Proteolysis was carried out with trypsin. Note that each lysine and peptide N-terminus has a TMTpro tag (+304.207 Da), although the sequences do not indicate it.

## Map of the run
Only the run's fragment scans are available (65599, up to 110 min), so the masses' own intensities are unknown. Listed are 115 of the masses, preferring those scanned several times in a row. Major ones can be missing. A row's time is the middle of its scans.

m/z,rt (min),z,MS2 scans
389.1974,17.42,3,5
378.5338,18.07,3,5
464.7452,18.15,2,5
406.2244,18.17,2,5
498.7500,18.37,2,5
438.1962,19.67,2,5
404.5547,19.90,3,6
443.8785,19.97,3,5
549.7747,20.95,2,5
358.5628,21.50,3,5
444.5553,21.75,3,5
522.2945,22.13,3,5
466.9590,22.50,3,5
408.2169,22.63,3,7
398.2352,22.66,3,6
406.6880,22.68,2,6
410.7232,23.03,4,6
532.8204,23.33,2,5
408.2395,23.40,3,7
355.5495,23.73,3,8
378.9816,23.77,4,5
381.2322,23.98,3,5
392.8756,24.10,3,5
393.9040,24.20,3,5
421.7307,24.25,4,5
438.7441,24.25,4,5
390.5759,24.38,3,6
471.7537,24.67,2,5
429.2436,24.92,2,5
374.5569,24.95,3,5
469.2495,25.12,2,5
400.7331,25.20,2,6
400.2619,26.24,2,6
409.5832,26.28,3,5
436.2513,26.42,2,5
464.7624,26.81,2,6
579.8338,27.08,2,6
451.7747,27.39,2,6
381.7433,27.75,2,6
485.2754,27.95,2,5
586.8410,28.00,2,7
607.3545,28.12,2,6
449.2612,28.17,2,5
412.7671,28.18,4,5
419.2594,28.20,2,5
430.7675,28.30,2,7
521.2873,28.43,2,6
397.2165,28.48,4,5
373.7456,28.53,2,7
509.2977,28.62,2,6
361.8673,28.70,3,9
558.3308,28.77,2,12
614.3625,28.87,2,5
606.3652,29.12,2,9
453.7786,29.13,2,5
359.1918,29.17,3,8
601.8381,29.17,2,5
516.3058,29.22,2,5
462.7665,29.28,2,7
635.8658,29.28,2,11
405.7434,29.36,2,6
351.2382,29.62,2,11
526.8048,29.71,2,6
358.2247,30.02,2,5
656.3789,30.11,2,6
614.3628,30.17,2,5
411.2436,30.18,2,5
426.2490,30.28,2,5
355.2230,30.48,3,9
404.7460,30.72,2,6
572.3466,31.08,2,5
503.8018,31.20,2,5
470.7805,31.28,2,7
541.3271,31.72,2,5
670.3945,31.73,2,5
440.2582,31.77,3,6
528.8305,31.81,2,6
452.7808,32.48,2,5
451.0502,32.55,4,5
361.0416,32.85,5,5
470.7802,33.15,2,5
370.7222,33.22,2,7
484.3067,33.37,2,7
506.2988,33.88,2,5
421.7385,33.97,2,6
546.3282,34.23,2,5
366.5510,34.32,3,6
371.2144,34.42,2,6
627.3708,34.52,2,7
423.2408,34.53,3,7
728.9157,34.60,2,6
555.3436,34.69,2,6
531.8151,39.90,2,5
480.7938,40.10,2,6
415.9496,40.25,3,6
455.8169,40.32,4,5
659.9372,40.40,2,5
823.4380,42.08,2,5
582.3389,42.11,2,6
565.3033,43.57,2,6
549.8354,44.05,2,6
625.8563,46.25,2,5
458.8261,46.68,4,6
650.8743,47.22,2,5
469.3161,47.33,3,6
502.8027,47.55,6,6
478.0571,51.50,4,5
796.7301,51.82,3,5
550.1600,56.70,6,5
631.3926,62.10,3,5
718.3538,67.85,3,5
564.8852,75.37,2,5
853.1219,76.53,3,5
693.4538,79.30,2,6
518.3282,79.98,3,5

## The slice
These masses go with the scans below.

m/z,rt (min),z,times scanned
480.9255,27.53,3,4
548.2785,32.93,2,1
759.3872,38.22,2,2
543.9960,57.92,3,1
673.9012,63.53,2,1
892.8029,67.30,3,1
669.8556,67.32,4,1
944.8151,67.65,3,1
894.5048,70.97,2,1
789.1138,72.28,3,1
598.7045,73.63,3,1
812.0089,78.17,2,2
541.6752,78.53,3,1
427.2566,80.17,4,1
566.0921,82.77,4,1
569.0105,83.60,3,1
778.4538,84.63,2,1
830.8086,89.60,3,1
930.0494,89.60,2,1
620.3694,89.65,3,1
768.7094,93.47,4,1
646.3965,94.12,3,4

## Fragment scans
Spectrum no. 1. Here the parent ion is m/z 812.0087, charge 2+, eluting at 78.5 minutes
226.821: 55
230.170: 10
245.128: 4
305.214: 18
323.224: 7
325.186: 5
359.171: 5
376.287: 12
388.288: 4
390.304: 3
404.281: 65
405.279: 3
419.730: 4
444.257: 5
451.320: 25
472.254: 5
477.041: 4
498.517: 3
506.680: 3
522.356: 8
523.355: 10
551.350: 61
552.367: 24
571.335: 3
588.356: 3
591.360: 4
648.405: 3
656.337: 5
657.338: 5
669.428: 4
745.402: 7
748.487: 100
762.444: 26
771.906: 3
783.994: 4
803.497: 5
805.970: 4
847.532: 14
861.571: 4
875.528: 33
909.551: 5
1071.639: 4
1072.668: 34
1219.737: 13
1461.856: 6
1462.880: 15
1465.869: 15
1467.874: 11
Potential peptides:
* VFPNIPVTK, probability 99%
What each peak is: 451.32 (y1) | 552.37 (y2) | 748.49 (y4) | 861.57 (y5) | 1072.67 (y7) | 1219.74 (y8) | 404.28 (b1) | 551.35 (b2) | 648.41 (b3) | 762.44 (b4) | 875.53 (b5) | 376.29 (a1) | 523.36 (a2) | 847.53 (a5) | 803.50 (precursor-NH3++) | 245.13 (int FP) | 325.19 (int PNI) | 359.17 (int FPN) | 472.25 (int FPNI) | 305.21 (intact tag)

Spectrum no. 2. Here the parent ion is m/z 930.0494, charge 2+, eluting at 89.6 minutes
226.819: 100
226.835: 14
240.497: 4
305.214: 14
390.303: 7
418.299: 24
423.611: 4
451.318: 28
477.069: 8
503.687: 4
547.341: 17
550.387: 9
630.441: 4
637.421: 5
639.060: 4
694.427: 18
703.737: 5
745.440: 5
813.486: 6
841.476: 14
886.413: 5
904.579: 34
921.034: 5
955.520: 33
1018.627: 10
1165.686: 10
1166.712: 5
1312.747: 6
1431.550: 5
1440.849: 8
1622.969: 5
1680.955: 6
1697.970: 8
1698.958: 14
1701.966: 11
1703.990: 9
Potential peptides:
* LEFFNPLGSVK, probability 99%
What each peak is: 451.32 (y1) | 550.39 (y2) | 637.42 (y3) | 904.58 (y6) | 1018.63 (y7) | 1165.69 (y8) | 1312.75 (y9) | 418.30 (b1) | 547.34 (b2) | 841.48 (b4) | 955.52 (b5) | 390.30 (a1) | 813.49 (a4) | 921.03 (precursor-H2O++) | 305.21 (intact tag)

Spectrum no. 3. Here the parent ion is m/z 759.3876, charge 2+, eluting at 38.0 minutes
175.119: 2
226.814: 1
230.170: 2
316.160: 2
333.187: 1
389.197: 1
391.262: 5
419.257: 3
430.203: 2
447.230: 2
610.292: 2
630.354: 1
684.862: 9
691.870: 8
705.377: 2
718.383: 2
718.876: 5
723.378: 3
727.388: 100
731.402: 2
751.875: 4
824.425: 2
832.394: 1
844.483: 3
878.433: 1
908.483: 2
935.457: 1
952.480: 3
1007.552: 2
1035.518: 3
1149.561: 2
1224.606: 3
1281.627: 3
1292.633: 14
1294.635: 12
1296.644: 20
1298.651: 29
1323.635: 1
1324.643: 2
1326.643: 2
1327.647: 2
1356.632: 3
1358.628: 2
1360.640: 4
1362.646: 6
Potential peptides:
* NM(+15.99)QTLYNTGR, probability 90%
What each peak is: 175.12 (y1) | 333.19 (y3) | 447.23 (y4) | 610.29 (y5) | 723.38 (y6) | 824.43 (y7) | 952.48 (y8) | 419.26 (b1) | 908.48 (b5) | 316.16 (y3-NH3) | 430.20 (y4-NH3) | 935.46 (y8-NH3) | 1035.52 (y9-CH4SO) | 630.35 (b3-CH4SO) | 731.40 (b4-CH4SO) | 844.48 (b5-CH4SO) | 1007.55 (b6-CH4SO) | 391.26 (a1) | 727.39 (precursor-CH4SO++)

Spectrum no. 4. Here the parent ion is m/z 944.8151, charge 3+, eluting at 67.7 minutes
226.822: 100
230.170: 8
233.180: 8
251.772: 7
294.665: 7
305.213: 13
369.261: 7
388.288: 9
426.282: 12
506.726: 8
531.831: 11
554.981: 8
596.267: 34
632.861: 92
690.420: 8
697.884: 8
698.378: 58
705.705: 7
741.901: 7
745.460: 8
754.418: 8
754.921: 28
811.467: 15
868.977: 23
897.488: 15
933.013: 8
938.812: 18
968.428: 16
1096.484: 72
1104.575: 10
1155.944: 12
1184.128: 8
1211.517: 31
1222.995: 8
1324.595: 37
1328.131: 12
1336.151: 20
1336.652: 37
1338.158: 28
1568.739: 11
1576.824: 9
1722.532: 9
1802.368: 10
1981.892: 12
Potential peptides:
* KNPNSDMILDGASGLDEYER, probability 99%
What each peak is: 596.27 (y4) | 968.43 (y8) | 1096.48 (y10) | 1211.52 (y11) | 1324.60 (y12) | 1568.74 (y14) | 1981.89 (y18) | 369.26 (b1++) | 426.28 (b2++) | 531.83 (b4++) | 632.86 (b6++) | 698.38 (b7++) | 754.92 (b8++) | 811.47 (b9++) | 868.98 (b10++) | 897.49 (b11++) | 933.01 (b12++) | 938.81 (precursor-H2O+++) | 305.21 (intact tag)

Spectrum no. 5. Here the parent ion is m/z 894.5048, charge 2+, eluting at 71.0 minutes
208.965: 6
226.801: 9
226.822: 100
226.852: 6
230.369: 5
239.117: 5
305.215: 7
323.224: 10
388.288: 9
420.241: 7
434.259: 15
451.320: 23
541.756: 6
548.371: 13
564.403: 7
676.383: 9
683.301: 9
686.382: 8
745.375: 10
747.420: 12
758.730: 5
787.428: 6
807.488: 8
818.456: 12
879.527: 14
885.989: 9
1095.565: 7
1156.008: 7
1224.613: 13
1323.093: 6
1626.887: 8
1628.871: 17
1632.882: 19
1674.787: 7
Potential peptides:
* EIEAAYNELK, probability 99%
What each peak is: 451.32 (y1) | 564.40 (y2) | 807.49 (y4) | 434.26 (b1) | 676.38 (b3) | 747.42 (b4) | 818.46 (b5) | 1095.57 (b7) | 1224.61 (b8) | 885.99 (precursor-NH3++) | 305.22 (intact tag)

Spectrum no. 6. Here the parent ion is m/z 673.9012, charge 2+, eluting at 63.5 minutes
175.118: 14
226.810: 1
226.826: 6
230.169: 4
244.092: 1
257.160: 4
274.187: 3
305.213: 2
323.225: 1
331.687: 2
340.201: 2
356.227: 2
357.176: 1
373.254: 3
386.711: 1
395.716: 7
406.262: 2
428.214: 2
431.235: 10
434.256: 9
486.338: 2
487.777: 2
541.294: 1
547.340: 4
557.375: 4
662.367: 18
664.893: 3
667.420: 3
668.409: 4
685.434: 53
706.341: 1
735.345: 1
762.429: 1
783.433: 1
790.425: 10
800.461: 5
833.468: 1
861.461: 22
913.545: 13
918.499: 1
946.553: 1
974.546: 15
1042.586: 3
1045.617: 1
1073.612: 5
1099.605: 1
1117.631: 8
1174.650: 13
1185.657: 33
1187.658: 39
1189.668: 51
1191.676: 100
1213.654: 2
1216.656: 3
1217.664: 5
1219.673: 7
Potential peptides:
* ELDQALVVR, probability 99%
What each peak is: 175.12 (y1) | 274.19 (y2) | 373.25 (y3) | 486.34 (y4) | 557.38 (y5) | 685.43 (y6) | 800.46 (y7) | 913.55 (y8) | 434.26 (b1) | 547.34 (b2) | 662.37 (b3) | 790.43 (b4) | 861.46 (b5) | 974.55 (b6) | 1073.61 (b7) | 257.16 (y2-NH3) | 356.23 (y3-NH3) | 668.41 (y6-NH3) | 783.43 (y7-NH3) | 406.26 (a1) | 762.43 (a4) | 833.47 (a5) | 946.55 (a6) | 1045.62 (a7) | 664.89 (precursor-H2O++) | 357.18 (int LDQ) | 428.21 (int LDQA) | 305.21 (intact tag)

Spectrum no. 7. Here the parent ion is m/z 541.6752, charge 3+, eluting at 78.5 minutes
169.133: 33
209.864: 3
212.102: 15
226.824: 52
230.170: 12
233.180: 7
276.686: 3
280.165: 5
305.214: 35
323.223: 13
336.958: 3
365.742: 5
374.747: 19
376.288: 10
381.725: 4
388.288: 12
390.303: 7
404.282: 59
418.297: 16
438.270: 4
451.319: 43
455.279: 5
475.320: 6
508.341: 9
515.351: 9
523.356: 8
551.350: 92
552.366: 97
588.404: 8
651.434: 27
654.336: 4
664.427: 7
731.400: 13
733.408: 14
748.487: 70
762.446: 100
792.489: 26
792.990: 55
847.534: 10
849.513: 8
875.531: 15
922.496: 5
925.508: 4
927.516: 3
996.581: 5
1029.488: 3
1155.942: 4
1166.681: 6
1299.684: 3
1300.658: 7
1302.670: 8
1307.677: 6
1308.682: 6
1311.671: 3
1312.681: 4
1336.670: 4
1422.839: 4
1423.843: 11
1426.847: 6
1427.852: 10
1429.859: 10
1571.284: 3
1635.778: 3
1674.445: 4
The same neutral mass as scan 1, in a different charge state and at about the same time. The peaks in common include that scan's b1, b2, b4, b5, y1, y2 and y4.
Potential peptides:
* VFPNIPVTK, probability 99%
What each peak is: 451.32 (y1) | 552.37 (y2) | 276.69 (y2++) | 651.43 (y3) | 748.49 (y4) | 374.75 (y4++) | 404.28 (b1) | 551.35 (b2) | 762.45 (b4) | 875.53 (b5) | 365.74 (y4-H2O++) | 376.29 (a1) | 523.36 (a2) | 847.53 (a5) | 212.10 (int PN) | 305.21 (intact tag)

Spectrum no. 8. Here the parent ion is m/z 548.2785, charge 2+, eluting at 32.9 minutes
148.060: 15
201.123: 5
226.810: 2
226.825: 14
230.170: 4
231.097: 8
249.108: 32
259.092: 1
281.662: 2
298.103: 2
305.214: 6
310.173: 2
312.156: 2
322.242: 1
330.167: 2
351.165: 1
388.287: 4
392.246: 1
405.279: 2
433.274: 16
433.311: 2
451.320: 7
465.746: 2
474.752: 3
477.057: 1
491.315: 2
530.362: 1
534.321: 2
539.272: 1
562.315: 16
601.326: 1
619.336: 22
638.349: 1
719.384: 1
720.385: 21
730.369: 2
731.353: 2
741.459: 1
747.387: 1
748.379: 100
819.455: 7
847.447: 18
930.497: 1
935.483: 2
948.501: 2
Potential peptides:
* QEGEVTE, probability 95%
What each peak is: 148.06 (y1) | 249.11 (y2) | 433.27 (b1) | 562.32 (b2) | 619.34 (b3) | 748.38 (b4) | 847.45 (b5) | 948.50 (b6) | 231.10 (y2-H2O) | 330.17 (y3-H2O) | 601.33 (b3-H2O) | 730.37 (b4-H2O) | 731.35 (b4-NH3) | 405.28 (a1) | 534.32 (a2) | 720.39 (a4) | 819.46 (a5) | 539.27 (precursor-H2O++) | 201.12 (int VT) | 305.21 (intact tag)

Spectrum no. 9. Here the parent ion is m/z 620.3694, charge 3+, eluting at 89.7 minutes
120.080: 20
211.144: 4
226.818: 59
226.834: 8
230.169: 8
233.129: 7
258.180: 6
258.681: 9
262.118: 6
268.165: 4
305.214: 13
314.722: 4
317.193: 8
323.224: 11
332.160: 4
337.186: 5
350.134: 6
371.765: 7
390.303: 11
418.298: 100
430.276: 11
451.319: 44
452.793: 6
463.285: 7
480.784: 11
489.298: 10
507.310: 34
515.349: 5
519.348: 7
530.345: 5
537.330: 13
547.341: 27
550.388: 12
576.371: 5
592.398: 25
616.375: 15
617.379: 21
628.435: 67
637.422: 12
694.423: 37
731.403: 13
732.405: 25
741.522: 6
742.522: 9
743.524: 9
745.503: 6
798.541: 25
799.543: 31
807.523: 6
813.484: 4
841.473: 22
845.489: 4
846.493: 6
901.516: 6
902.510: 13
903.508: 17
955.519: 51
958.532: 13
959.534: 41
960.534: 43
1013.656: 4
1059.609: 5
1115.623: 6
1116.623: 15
Same neutral mass as scan 2, at another charge and at about the same time. Recurring here: scan 2's b1, b2, b4, b5, y1, y2 and y3.
Potential peptides:
* LEFFNPLGSVK, probability 99%
What each peak is: 451.32 (y1) | 550.39 (y2) | 637.42 (y3) | 807.52 (y5) | 452.79 (y6++) | 418.30 (b1) | 547.34 (b2) | 841.47 (b4) | 955.52 (b5) | 390.30 (a1) | 519.35 (a2) | 813.48 (a4) | 268.17 (int PLG) | 120.08 (imm. F) | 305.21 (intact tag)

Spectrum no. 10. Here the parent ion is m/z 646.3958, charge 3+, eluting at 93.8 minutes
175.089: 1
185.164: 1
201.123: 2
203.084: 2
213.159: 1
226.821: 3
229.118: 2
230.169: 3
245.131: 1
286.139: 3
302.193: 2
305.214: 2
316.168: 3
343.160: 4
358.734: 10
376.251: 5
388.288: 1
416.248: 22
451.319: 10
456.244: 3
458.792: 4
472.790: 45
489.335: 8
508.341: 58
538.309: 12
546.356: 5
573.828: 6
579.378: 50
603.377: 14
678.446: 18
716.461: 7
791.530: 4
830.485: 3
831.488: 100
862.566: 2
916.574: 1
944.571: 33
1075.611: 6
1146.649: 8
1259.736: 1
Potential peptides:
* ALGGLDIMALVAGK, probability 99%
What each peak is: 451.32 (y1) | 508.34 (y2) | 579.38 (y3) | 678.45 (y4) | 791.53 (y5) | 862.57 (y6) | 376.25 (b1) | 489.34 (b2) | 546.36 (b3) | 603.38 (b4) | 716.46 (b5) | 831.49 (b6) | 944.57 (b7) | 1075.61 (b8) | 1146.65 (b9) | 1259.74 (b10) | 916.57 (a7) | 175.09 (int MA-CO) | 185.16 (int LV-CO) | 201.12 (int LD-CO) | 203.08 (int MA) | 213.16 (int LV) | 229.12 (int LD) | 245.13 (int IM) | 286.14 (int GLD) | 316.17 (int IMA) | 343.16 (int GGLD) | 305.21 (intact tag)

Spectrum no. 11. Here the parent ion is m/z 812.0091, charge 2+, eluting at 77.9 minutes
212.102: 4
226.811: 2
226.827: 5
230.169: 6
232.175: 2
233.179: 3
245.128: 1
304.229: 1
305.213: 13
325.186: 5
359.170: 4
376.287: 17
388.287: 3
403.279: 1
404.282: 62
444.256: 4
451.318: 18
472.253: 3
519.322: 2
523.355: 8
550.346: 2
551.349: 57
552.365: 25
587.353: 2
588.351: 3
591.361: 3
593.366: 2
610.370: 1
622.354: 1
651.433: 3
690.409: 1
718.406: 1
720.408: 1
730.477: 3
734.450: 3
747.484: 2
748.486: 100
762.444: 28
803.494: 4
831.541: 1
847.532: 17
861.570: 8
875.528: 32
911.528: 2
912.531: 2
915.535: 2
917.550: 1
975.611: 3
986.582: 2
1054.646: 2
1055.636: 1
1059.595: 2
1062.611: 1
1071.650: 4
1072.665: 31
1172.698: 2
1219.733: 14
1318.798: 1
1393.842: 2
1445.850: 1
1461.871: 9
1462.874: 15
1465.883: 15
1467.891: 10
Same neutral mass as scan 7, in a different charge state. Recurring here: that scan's b1, b2, b4, b5, y1, y2, y3 and y4.
Potential peptides:
* VFPNIPVTK, probability 99%
What each peak is: 451.32 (y1) | 552.37 (y2) | 651.43 (y3) | 748.49 (y4) | 861.57 (y5) | 975.61 (y6) | 1072.67 (y7) | 1219.73 (y8) | 610.37 (y8++) | 404.28 (b1) | 551.35 (b2) | 762.44 (b4) | 875.53 (b5) | 1071.65 (b7) | 1172.70 (b8) | 730.48 (y4-H2O) | 1055.64 (y7-NH3) | 376.29 (a1) | 523.36 (a2) | 734.45 (a4) | 847.53 (a5) | 803.49 (precursor-NH3++) | 212.10 (int PN) | 245.13 (int FP) | 325.19 (int PNI) | 359.17 (int FPN) | 472.25 (int FPNI) | 622.35 (int PNIPVT) | 305.21 (intact tag)

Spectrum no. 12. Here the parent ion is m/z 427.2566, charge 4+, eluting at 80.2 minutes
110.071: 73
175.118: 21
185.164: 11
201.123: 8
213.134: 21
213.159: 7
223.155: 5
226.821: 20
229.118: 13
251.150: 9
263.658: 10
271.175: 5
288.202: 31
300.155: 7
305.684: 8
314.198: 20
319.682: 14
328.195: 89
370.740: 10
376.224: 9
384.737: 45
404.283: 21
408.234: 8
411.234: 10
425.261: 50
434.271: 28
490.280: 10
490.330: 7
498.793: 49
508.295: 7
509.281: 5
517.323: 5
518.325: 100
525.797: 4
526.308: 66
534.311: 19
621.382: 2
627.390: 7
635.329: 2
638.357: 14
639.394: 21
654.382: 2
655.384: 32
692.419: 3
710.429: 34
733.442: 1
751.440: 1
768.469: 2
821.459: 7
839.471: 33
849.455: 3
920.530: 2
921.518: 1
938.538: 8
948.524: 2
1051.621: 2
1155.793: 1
Potential peptides:
* VNHLVEALTHLR, probability 99%
What each peak is: 175.12 (y1) | 288.20 (y2) | 425.26 (y3) | 213.13 (y3++) | 526.31 (y4) | 263.66 (y4++) | 639.39 (y5) | 710.43 (y6) | 839.47 (y7) | 938.54 (y8) | 1051.62 (y9) | 404.28 (b1) | 518.33 (b2) | 655.38 (b3) | 328.20 (b3++) | 768.47 (b4) | 384.74 (b4++) | 434.27 (b5++) | 498.79 (b6++) | 534.31 (b7++) | 271.18 (y2-NH3) | 408.23 (y3-NH3) | 508.30 (y4-H2O) | 509.28 (y4-NH3) | 621.38 (y5-H2O) | 692.42 (y6-H2O) | 821.46 (y7-H2O) | 411.23 (y7-H2O++) | 920.53 (y8-H2O) | 921.52 (y8-NH3) | 638.36 (b3-NH3) | 319.68 (b3-NH3++) | 751.44 (b4-NH3) | 376.22 (b4-NH3++) | 490.28 (b6-NH3++) | 525.80 (b7-NH3++) | 490.33 (a2) | 627.39 (a3) | 185.16 (int LV-CO) | 201.12 (int VE-CO) | 213.16 (int LV) | 223.16 (int HL-CO) | 229.12 (int VE) | 251.15 (int HL) | 300.16 (int VEA) | 110.07 (imm. H)

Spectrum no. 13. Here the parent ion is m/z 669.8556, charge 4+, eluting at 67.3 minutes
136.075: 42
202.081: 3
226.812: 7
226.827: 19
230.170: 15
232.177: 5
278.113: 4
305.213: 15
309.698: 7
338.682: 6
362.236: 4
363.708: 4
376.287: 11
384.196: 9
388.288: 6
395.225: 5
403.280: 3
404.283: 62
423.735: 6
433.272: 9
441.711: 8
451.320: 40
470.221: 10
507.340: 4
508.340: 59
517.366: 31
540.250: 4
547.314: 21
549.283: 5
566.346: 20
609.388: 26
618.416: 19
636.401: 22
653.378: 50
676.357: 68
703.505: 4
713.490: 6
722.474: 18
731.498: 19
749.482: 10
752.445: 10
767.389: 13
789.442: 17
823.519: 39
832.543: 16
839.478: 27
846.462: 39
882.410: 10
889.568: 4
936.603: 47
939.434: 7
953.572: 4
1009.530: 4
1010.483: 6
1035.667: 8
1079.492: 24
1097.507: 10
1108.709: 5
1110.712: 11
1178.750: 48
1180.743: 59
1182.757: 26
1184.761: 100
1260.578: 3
Potential peptides:
* GANEIGYGAADTVNSISVSDK, probability 99%
What each peak is: 451.32 (y1) | 566.35 (y2) | 653.38 (y3) | 752.45 (y4) | 839.48 (y5) | 362.24 (b1) | 433.27 (b2) | 547.31 (b3) | 676.36 (b4) | 789.44 (b5) | 846.46 (b6) | 1009.53 (b7) | 278.11 (int GYG) | 136.08 (imm. Y) | 305.21 (intact tag)
Probably co-isolated: DEFADGASYLQGK (3+, m/z 670.35): 508.34 (y2) | 549.28 (b2) | 636.40 (y3) | 749.48 (y4) | 767.39 (b4) | 882.41 (b5) | 939.43 (b6) | 1097.51 (b8)

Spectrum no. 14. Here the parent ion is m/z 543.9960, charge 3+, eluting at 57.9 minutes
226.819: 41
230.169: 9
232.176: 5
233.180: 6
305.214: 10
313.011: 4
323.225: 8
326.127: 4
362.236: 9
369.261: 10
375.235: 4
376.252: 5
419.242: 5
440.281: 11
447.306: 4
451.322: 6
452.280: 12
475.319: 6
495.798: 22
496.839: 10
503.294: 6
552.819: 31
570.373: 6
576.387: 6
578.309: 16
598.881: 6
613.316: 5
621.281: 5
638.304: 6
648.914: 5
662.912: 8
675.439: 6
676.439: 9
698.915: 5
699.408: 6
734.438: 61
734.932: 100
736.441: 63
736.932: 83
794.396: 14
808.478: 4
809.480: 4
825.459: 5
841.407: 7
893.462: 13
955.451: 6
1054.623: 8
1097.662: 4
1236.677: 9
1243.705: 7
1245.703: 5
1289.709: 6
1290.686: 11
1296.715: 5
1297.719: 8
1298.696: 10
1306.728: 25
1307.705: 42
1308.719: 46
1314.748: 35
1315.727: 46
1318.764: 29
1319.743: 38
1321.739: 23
Potential peptides:
* KVGVFGQMR, probability 90%
What each peak is: 638.30 (y5) | 794.40 (y7) | 893.46 (y8) | 369.26 (b1++) | 447.31 (b3++) | 496.84 (b4++) | 570.37 (b5++) | 598.88 (b6++) | 662.91 (b7++) | 621.28 (y5-NH3) | 305.21 (intact tag)

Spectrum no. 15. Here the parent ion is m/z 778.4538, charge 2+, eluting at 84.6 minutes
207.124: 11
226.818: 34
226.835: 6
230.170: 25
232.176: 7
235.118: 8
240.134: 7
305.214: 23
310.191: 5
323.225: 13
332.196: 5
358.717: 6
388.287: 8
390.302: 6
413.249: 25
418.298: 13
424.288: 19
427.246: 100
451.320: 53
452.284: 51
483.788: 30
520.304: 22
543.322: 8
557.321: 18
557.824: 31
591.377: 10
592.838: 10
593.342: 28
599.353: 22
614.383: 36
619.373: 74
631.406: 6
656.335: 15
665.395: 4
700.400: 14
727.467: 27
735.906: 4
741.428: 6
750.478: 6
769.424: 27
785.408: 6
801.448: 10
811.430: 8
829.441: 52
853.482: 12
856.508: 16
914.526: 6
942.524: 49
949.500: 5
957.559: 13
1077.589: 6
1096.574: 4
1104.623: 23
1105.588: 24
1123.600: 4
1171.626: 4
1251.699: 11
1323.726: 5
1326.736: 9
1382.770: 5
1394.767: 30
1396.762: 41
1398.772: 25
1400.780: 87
Potential peptides:
* FFTELYK, probability 99%
What each peak is: 451.32 (y1) | 614.38 (y2) | 727.47 (y3) | 856.51 (y4) | 957.56 (y5) | 1104.62 (y6) | 452.28 (b1) | 599.35 (b2) | 700.40 (b3) | 829.44 (b4) | 942.52 (b5) | 1105.59 (b6) | 811.43 (b4-H2O) | 424.29 (a1) | 801.45 (a4) | 914.53 (a5) | 1077.59 (a6) | 305.21 (intact tag)

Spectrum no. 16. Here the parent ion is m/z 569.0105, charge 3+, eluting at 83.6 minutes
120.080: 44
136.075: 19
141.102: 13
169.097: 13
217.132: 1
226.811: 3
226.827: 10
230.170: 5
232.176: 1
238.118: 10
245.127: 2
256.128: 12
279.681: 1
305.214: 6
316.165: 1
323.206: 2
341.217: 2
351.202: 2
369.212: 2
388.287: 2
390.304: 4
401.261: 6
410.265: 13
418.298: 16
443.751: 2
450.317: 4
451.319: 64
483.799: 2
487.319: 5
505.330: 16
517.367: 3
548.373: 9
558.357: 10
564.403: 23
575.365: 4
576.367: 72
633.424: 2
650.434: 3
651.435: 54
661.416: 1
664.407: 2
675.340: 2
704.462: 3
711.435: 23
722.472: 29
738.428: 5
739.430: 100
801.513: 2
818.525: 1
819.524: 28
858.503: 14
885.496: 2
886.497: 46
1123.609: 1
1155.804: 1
Potential peptides:
* LSAYFPASLK, probability 99%
What each peak is: 451.32 (y1) | 564.40 (y2) | 651.44 (y3) | 722.47 (y4) | 819.52 (y5) | 410.27 (y5++) | 483.80 (y6++) | 418.30 (b1) | 505.33 (b2) | 576.37 (b3) | 739.43 (b4) | 886.50 (b5) | 633.42 (y3-H2O) | 704.46 (y4-H2O) | 801.51 (y5-H2O) | 401.26 (y5-H2O++) | 487.32 (b2-H2O) | 558.36 (b3-H2O) | 1123.61 (b8-H2O) | 390.30 (a1) | 548.37 (a3) | 711.44 (a4) | 858.50 (a5) | 141.10 (int PA-CO) | 169.10 (int PA) | 217.13 (int FP-CO) | 238.12 (int PAS-H2O) | 245.13 (int FP) | 256.13 (int PAS) | 316.17 (int FPA) | 369.21 (int PASL) | 120.08 (imm. F) | 136.08 (imm. Y) | 305.21 (intact tag)

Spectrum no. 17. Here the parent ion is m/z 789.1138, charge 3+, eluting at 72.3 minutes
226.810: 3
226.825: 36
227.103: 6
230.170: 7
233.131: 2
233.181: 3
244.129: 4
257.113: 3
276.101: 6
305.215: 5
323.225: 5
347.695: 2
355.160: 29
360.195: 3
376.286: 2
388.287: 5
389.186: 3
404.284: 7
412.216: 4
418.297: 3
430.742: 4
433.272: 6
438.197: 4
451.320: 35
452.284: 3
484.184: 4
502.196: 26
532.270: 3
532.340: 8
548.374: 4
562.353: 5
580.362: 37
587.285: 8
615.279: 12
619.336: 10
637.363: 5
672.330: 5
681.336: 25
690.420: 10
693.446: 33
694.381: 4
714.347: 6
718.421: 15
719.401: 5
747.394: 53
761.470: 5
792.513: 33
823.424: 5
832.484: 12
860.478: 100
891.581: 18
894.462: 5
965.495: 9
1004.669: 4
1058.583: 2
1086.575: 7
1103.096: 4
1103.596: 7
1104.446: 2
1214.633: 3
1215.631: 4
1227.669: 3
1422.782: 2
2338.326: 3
Potential peptides:
* QGEQIPEQM(+15.99)IVVLEK, probability 99%
What each peak is: 451.32 (y1) | 580.36 (y2) | 693.45 (y3) | 792.51 (y4) | 891.58 (y5) | 1004.67 (y6) | 433.27 (b1) | 619.34 (b3) | 747.39 (b4) | 860.48 (b5) | 1086.58 (b7) | 1214.63 (b8) | 562.35 (y2-H2O) | 719.40 (a4) | 832.48 (a5) | 1058.58 (a7) | 227.10 (int PE) | 276.10 (int QM(+15.99)) | 355.16 (int PEQ) | 360.20 (int M(+15.99)IV) | 389.19 (int QM(+15.99)I) | 502.20 (int PEQM(+15.99)) | 615.28 (int PEQM(+15.99)I) | 714.35 (int PEQM(+15.99)IV) | 305.22 (intact tag) | 1215.63 (b8 isotope)

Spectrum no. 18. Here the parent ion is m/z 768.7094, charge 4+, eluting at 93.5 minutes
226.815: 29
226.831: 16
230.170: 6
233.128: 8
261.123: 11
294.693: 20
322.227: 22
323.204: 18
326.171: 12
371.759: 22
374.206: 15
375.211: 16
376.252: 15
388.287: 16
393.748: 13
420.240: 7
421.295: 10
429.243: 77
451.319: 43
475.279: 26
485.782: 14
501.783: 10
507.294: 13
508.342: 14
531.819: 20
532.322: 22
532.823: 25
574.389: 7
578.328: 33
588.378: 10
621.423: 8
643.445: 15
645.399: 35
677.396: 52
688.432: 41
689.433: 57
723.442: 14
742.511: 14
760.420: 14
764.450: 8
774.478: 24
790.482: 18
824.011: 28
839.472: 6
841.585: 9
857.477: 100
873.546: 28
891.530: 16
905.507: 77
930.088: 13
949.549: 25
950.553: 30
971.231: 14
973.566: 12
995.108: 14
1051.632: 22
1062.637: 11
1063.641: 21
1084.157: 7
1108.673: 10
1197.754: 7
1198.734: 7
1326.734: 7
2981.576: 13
Potential peptides:
* AMAVLDPIKVVIENLPDGHK, probability 99%
What each peak is: 451.32 (y1) | 588.38 (y2) | 294.69 (y2++) | 645.40 (y3) | 323.20 (y3++) | 760.42 (y4) | 857.48 (y5) | 429.24 (y5++) | 485.78 (y6++) | 1326.73 (y9) | 1084.16 (y14++) | 376.25 (b1) | 507.29 (b2) | 578.33 (b3) | 677.40 (b4) | 790.48 (b5) | 905.51 (b6) | 774.48 (b9++) | 824.01 (b10++) | 873.55 (b11++) | 930.09 (b12++) | 1051.63 (b14++) | 839.47 (y5-H2O) | 420.24 (y5-H2O++) | 764.45 (precursor-NH3++++) | 326.17 (int LDP) | 643.45 (int PIK) | 742.51 (int PIKV) | 841.59 (int PIKVV)

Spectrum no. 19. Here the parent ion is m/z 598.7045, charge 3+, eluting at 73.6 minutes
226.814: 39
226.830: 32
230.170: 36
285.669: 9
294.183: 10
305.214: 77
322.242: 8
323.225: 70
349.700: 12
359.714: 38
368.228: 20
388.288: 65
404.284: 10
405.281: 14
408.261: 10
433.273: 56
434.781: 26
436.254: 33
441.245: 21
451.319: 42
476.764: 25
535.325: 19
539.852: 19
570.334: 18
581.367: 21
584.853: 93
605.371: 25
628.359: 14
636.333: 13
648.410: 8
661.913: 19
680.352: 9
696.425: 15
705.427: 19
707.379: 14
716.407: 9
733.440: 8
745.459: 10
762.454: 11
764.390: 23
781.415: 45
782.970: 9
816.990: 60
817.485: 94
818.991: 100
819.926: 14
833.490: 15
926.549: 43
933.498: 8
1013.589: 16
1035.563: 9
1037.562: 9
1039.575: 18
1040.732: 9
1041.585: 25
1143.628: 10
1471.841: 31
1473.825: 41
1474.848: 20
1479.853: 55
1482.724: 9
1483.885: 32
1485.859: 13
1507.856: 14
Potential peptides:
* MKPLMISPIR, probability 90%
What each peak is: 716.41 (y6) | 926.55 (y8) | 436.25 (b1) | 434.78 (b2++) | 539.85 (b4++) | 605.37 (b5++) | 661.91 (b6++) | 705.43 (b7++) | 368.23 (y3-NH3) | 349.70 (y6-H2O++) | 696.43 (b7-H2O++) | 408.26 (a1) | 305.21 (intact tag)

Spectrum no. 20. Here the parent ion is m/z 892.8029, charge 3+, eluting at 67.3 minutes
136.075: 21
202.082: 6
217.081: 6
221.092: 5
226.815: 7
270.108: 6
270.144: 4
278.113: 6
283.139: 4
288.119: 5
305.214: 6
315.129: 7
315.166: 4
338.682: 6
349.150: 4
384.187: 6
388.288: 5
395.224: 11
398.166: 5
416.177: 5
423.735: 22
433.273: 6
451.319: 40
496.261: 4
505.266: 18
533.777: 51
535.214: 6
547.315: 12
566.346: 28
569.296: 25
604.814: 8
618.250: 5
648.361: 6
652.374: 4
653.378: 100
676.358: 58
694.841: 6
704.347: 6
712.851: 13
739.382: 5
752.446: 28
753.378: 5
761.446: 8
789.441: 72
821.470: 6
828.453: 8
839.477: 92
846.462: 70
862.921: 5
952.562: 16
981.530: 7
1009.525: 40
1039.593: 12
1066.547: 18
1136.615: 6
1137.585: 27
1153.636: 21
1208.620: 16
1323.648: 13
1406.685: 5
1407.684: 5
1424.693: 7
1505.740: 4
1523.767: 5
Same neutral mass as scan 13, at another charge and at about the same time. Recurring here: scan 13's b5, b6, b7, y1, y2, y3, y4 and y5.
Potential peptides:
* GANEIGYGAADTVNSISVSDK, probability 99%
What each peak is: 451.32 (y1) | 566.35 (y2) | 653.38 (y3) | 752.45 (y4) | 839.48 (y5) | 952.56 (y6) | 1039.59 (y7) | 1153.64 (y8) | 433.27 (b2) | 547.32 (b3) | 676.36 (b4) | 789.44 (b5) | 846.46 (b6) | 1009.53 (b7) | 1066.55 (b8) | 1137.59 (b9) | 1208.62 (b10) | 1323.65 (b11) | 1424.69 (b12) | 1523.77 (b13) | 821.47 (y5-H2O) | 1136.62 (y8-NH3) | 828.45 (b6-H2O) | 1406.69 (b12-H2O) | 648.36 (a4) | 761.45 (a5) | 981.53 (a7) | 202.08 (int NS) | 217.08 (int DT) | 221.09 (int GY) | 270.11 (int ADT-H2O) | 278.11 (int GYG) | 288.12 (int ADT) | 315.13 (int ANE) | 315.17 (int TVN) | 349.15 (int GYGA) | 136.08 (imm. Y) | 305.21 (intact tag) | 1407.68 (b12-H2O isotope)

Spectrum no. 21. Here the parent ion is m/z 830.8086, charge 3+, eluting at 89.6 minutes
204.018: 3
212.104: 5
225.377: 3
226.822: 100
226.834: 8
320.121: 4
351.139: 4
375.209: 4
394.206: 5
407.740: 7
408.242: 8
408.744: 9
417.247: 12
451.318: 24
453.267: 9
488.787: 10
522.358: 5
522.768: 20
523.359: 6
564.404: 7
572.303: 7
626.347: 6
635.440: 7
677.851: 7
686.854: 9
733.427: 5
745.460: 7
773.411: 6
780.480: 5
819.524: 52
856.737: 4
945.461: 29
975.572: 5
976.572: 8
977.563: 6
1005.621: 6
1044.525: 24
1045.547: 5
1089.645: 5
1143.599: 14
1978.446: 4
Potential peptides:
* FSSFGDVVQTLSVPSAIK, probability 99%
What each peak is: 451.32 (y1) | 564.40 (y2) | 635.44 (y3) | 819.52 (y5) | 1005.62 (y7) | 626.35 (b3) | 773.41 (b4) | 945.46 (b6) | 1044.53 (b7) | 1143.60 (b8) | 320.12 (int FGD)

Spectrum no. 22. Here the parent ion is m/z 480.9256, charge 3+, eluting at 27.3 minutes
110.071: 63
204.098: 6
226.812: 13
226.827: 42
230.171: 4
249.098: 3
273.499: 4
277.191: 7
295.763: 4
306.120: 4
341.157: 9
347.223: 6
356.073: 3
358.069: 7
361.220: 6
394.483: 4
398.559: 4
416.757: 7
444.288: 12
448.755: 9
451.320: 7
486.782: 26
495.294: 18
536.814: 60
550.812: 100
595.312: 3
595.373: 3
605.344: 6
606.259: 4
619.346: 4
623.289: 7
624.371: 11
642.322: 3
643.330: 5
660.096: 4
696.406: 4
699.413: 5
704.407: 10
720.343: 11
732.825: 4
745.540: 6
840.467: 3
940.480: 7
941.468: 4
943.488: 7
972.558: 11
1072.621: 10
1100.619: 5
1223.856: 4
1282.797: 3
Potential peptides:
* RPYPPGQHGQ, probability 90%
What each peak is: 204.10 (y2) | 341.16 (y3) | 623.29 (y6) | 720.34 (y7) | 361.22 (b3++) | 972.56 (b6) | 486.78 (b6++) | 1100.62 (b7) | 550.81 (b7++) | 619.35 (b8++) | 606.26 (y6-NH3) | 704.41 (b3-NH3) | 1072.62 (a7) | 110.07 (imm. H)

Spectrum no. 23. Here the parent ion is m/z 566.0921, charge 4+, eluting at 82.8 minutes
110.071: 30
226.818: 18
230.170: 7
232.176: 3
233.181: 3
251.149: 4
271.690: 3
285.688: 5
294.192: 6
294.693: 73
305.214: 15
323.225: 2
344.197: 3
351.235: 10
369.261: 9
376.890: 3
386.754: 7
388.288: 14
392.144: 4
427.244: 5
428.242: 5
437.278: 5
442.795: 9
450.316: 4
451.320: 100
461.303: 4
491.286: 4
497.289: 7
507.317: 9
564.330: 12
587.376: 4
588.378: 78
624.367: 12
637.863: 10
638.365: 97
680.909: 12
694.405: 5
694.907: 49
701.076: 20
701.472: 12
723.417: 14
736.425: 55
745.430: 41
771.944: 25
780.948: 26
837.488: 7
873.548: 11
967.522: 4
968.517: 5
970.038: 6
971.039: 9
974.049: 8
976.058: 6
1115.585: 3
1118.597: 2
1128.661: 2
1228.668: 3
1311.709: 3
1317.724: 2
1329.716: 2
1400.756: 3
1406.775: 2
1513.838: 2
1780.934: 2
Potential peptides:
* KFEDFLTALHK, probability 99%
What each peak is: 451.32 (y1) | 588.38 (y2) | 294.69 (y2++) | 351.24 (y3++) | 386.75 (y4++) | 873.55 (y5) | 437.28 (y5++) | 369.26 (b1++) | 442.80 (b2++) | 507.32 (b3++) | 1128.66 (b4) | 638.37 (b5++) | 694.91 (b6++) | 745.43 (b7++) | 780.95 (b8++) | 837.49 (b9++) | 736.43 (b7-H2O++) | 771.94 (b8-H2O++) | 251.15 (int LH) | 392.14 (int FED) | 110.07 (imm. H) | 305.21 (intact tag)

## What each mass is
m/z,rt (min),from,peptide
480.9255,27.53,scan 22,RPYPPGQHGQ
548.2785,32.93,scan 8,QEGEVTE
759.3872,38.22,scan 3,NM(+15.99)QTLYNTGR
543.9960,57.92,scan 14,KVGVFGQMR
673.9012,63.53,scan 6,ELDQALVVR
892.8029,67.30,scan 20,GANEIGYGAADTVNSISVSDK
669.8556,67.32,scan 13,GANEIGYGAADTVNSISVSDK
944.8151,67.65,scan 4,KNPNSDMILDGASGLDEYER
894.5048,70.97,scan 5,EIEAAYNELK
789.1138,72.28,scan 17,QGEQIPEQM(+15.99)IVVLEK
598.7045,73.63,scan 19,MKPLMISPIR
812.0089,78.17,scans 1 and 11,VFPNIPVTK
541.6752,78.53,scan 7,VFPNIPVTK
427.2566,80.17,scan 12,VNHLVEALTHLR
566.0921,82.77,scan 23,KFEDFLTALHK
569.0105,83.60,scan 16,LSAYFPASLK
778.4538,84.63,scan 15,FFTELYK
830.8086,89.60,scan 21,FSSFGDVVQTLSVPSAIK
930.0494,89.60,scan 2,LEFFNPLGSVK
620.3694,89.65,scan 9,LEFFNPLGSVK
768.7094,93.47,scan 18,AMAVLDPIKVVIENLPDGHK
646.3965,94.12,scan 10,ALGGLDIMALVAGK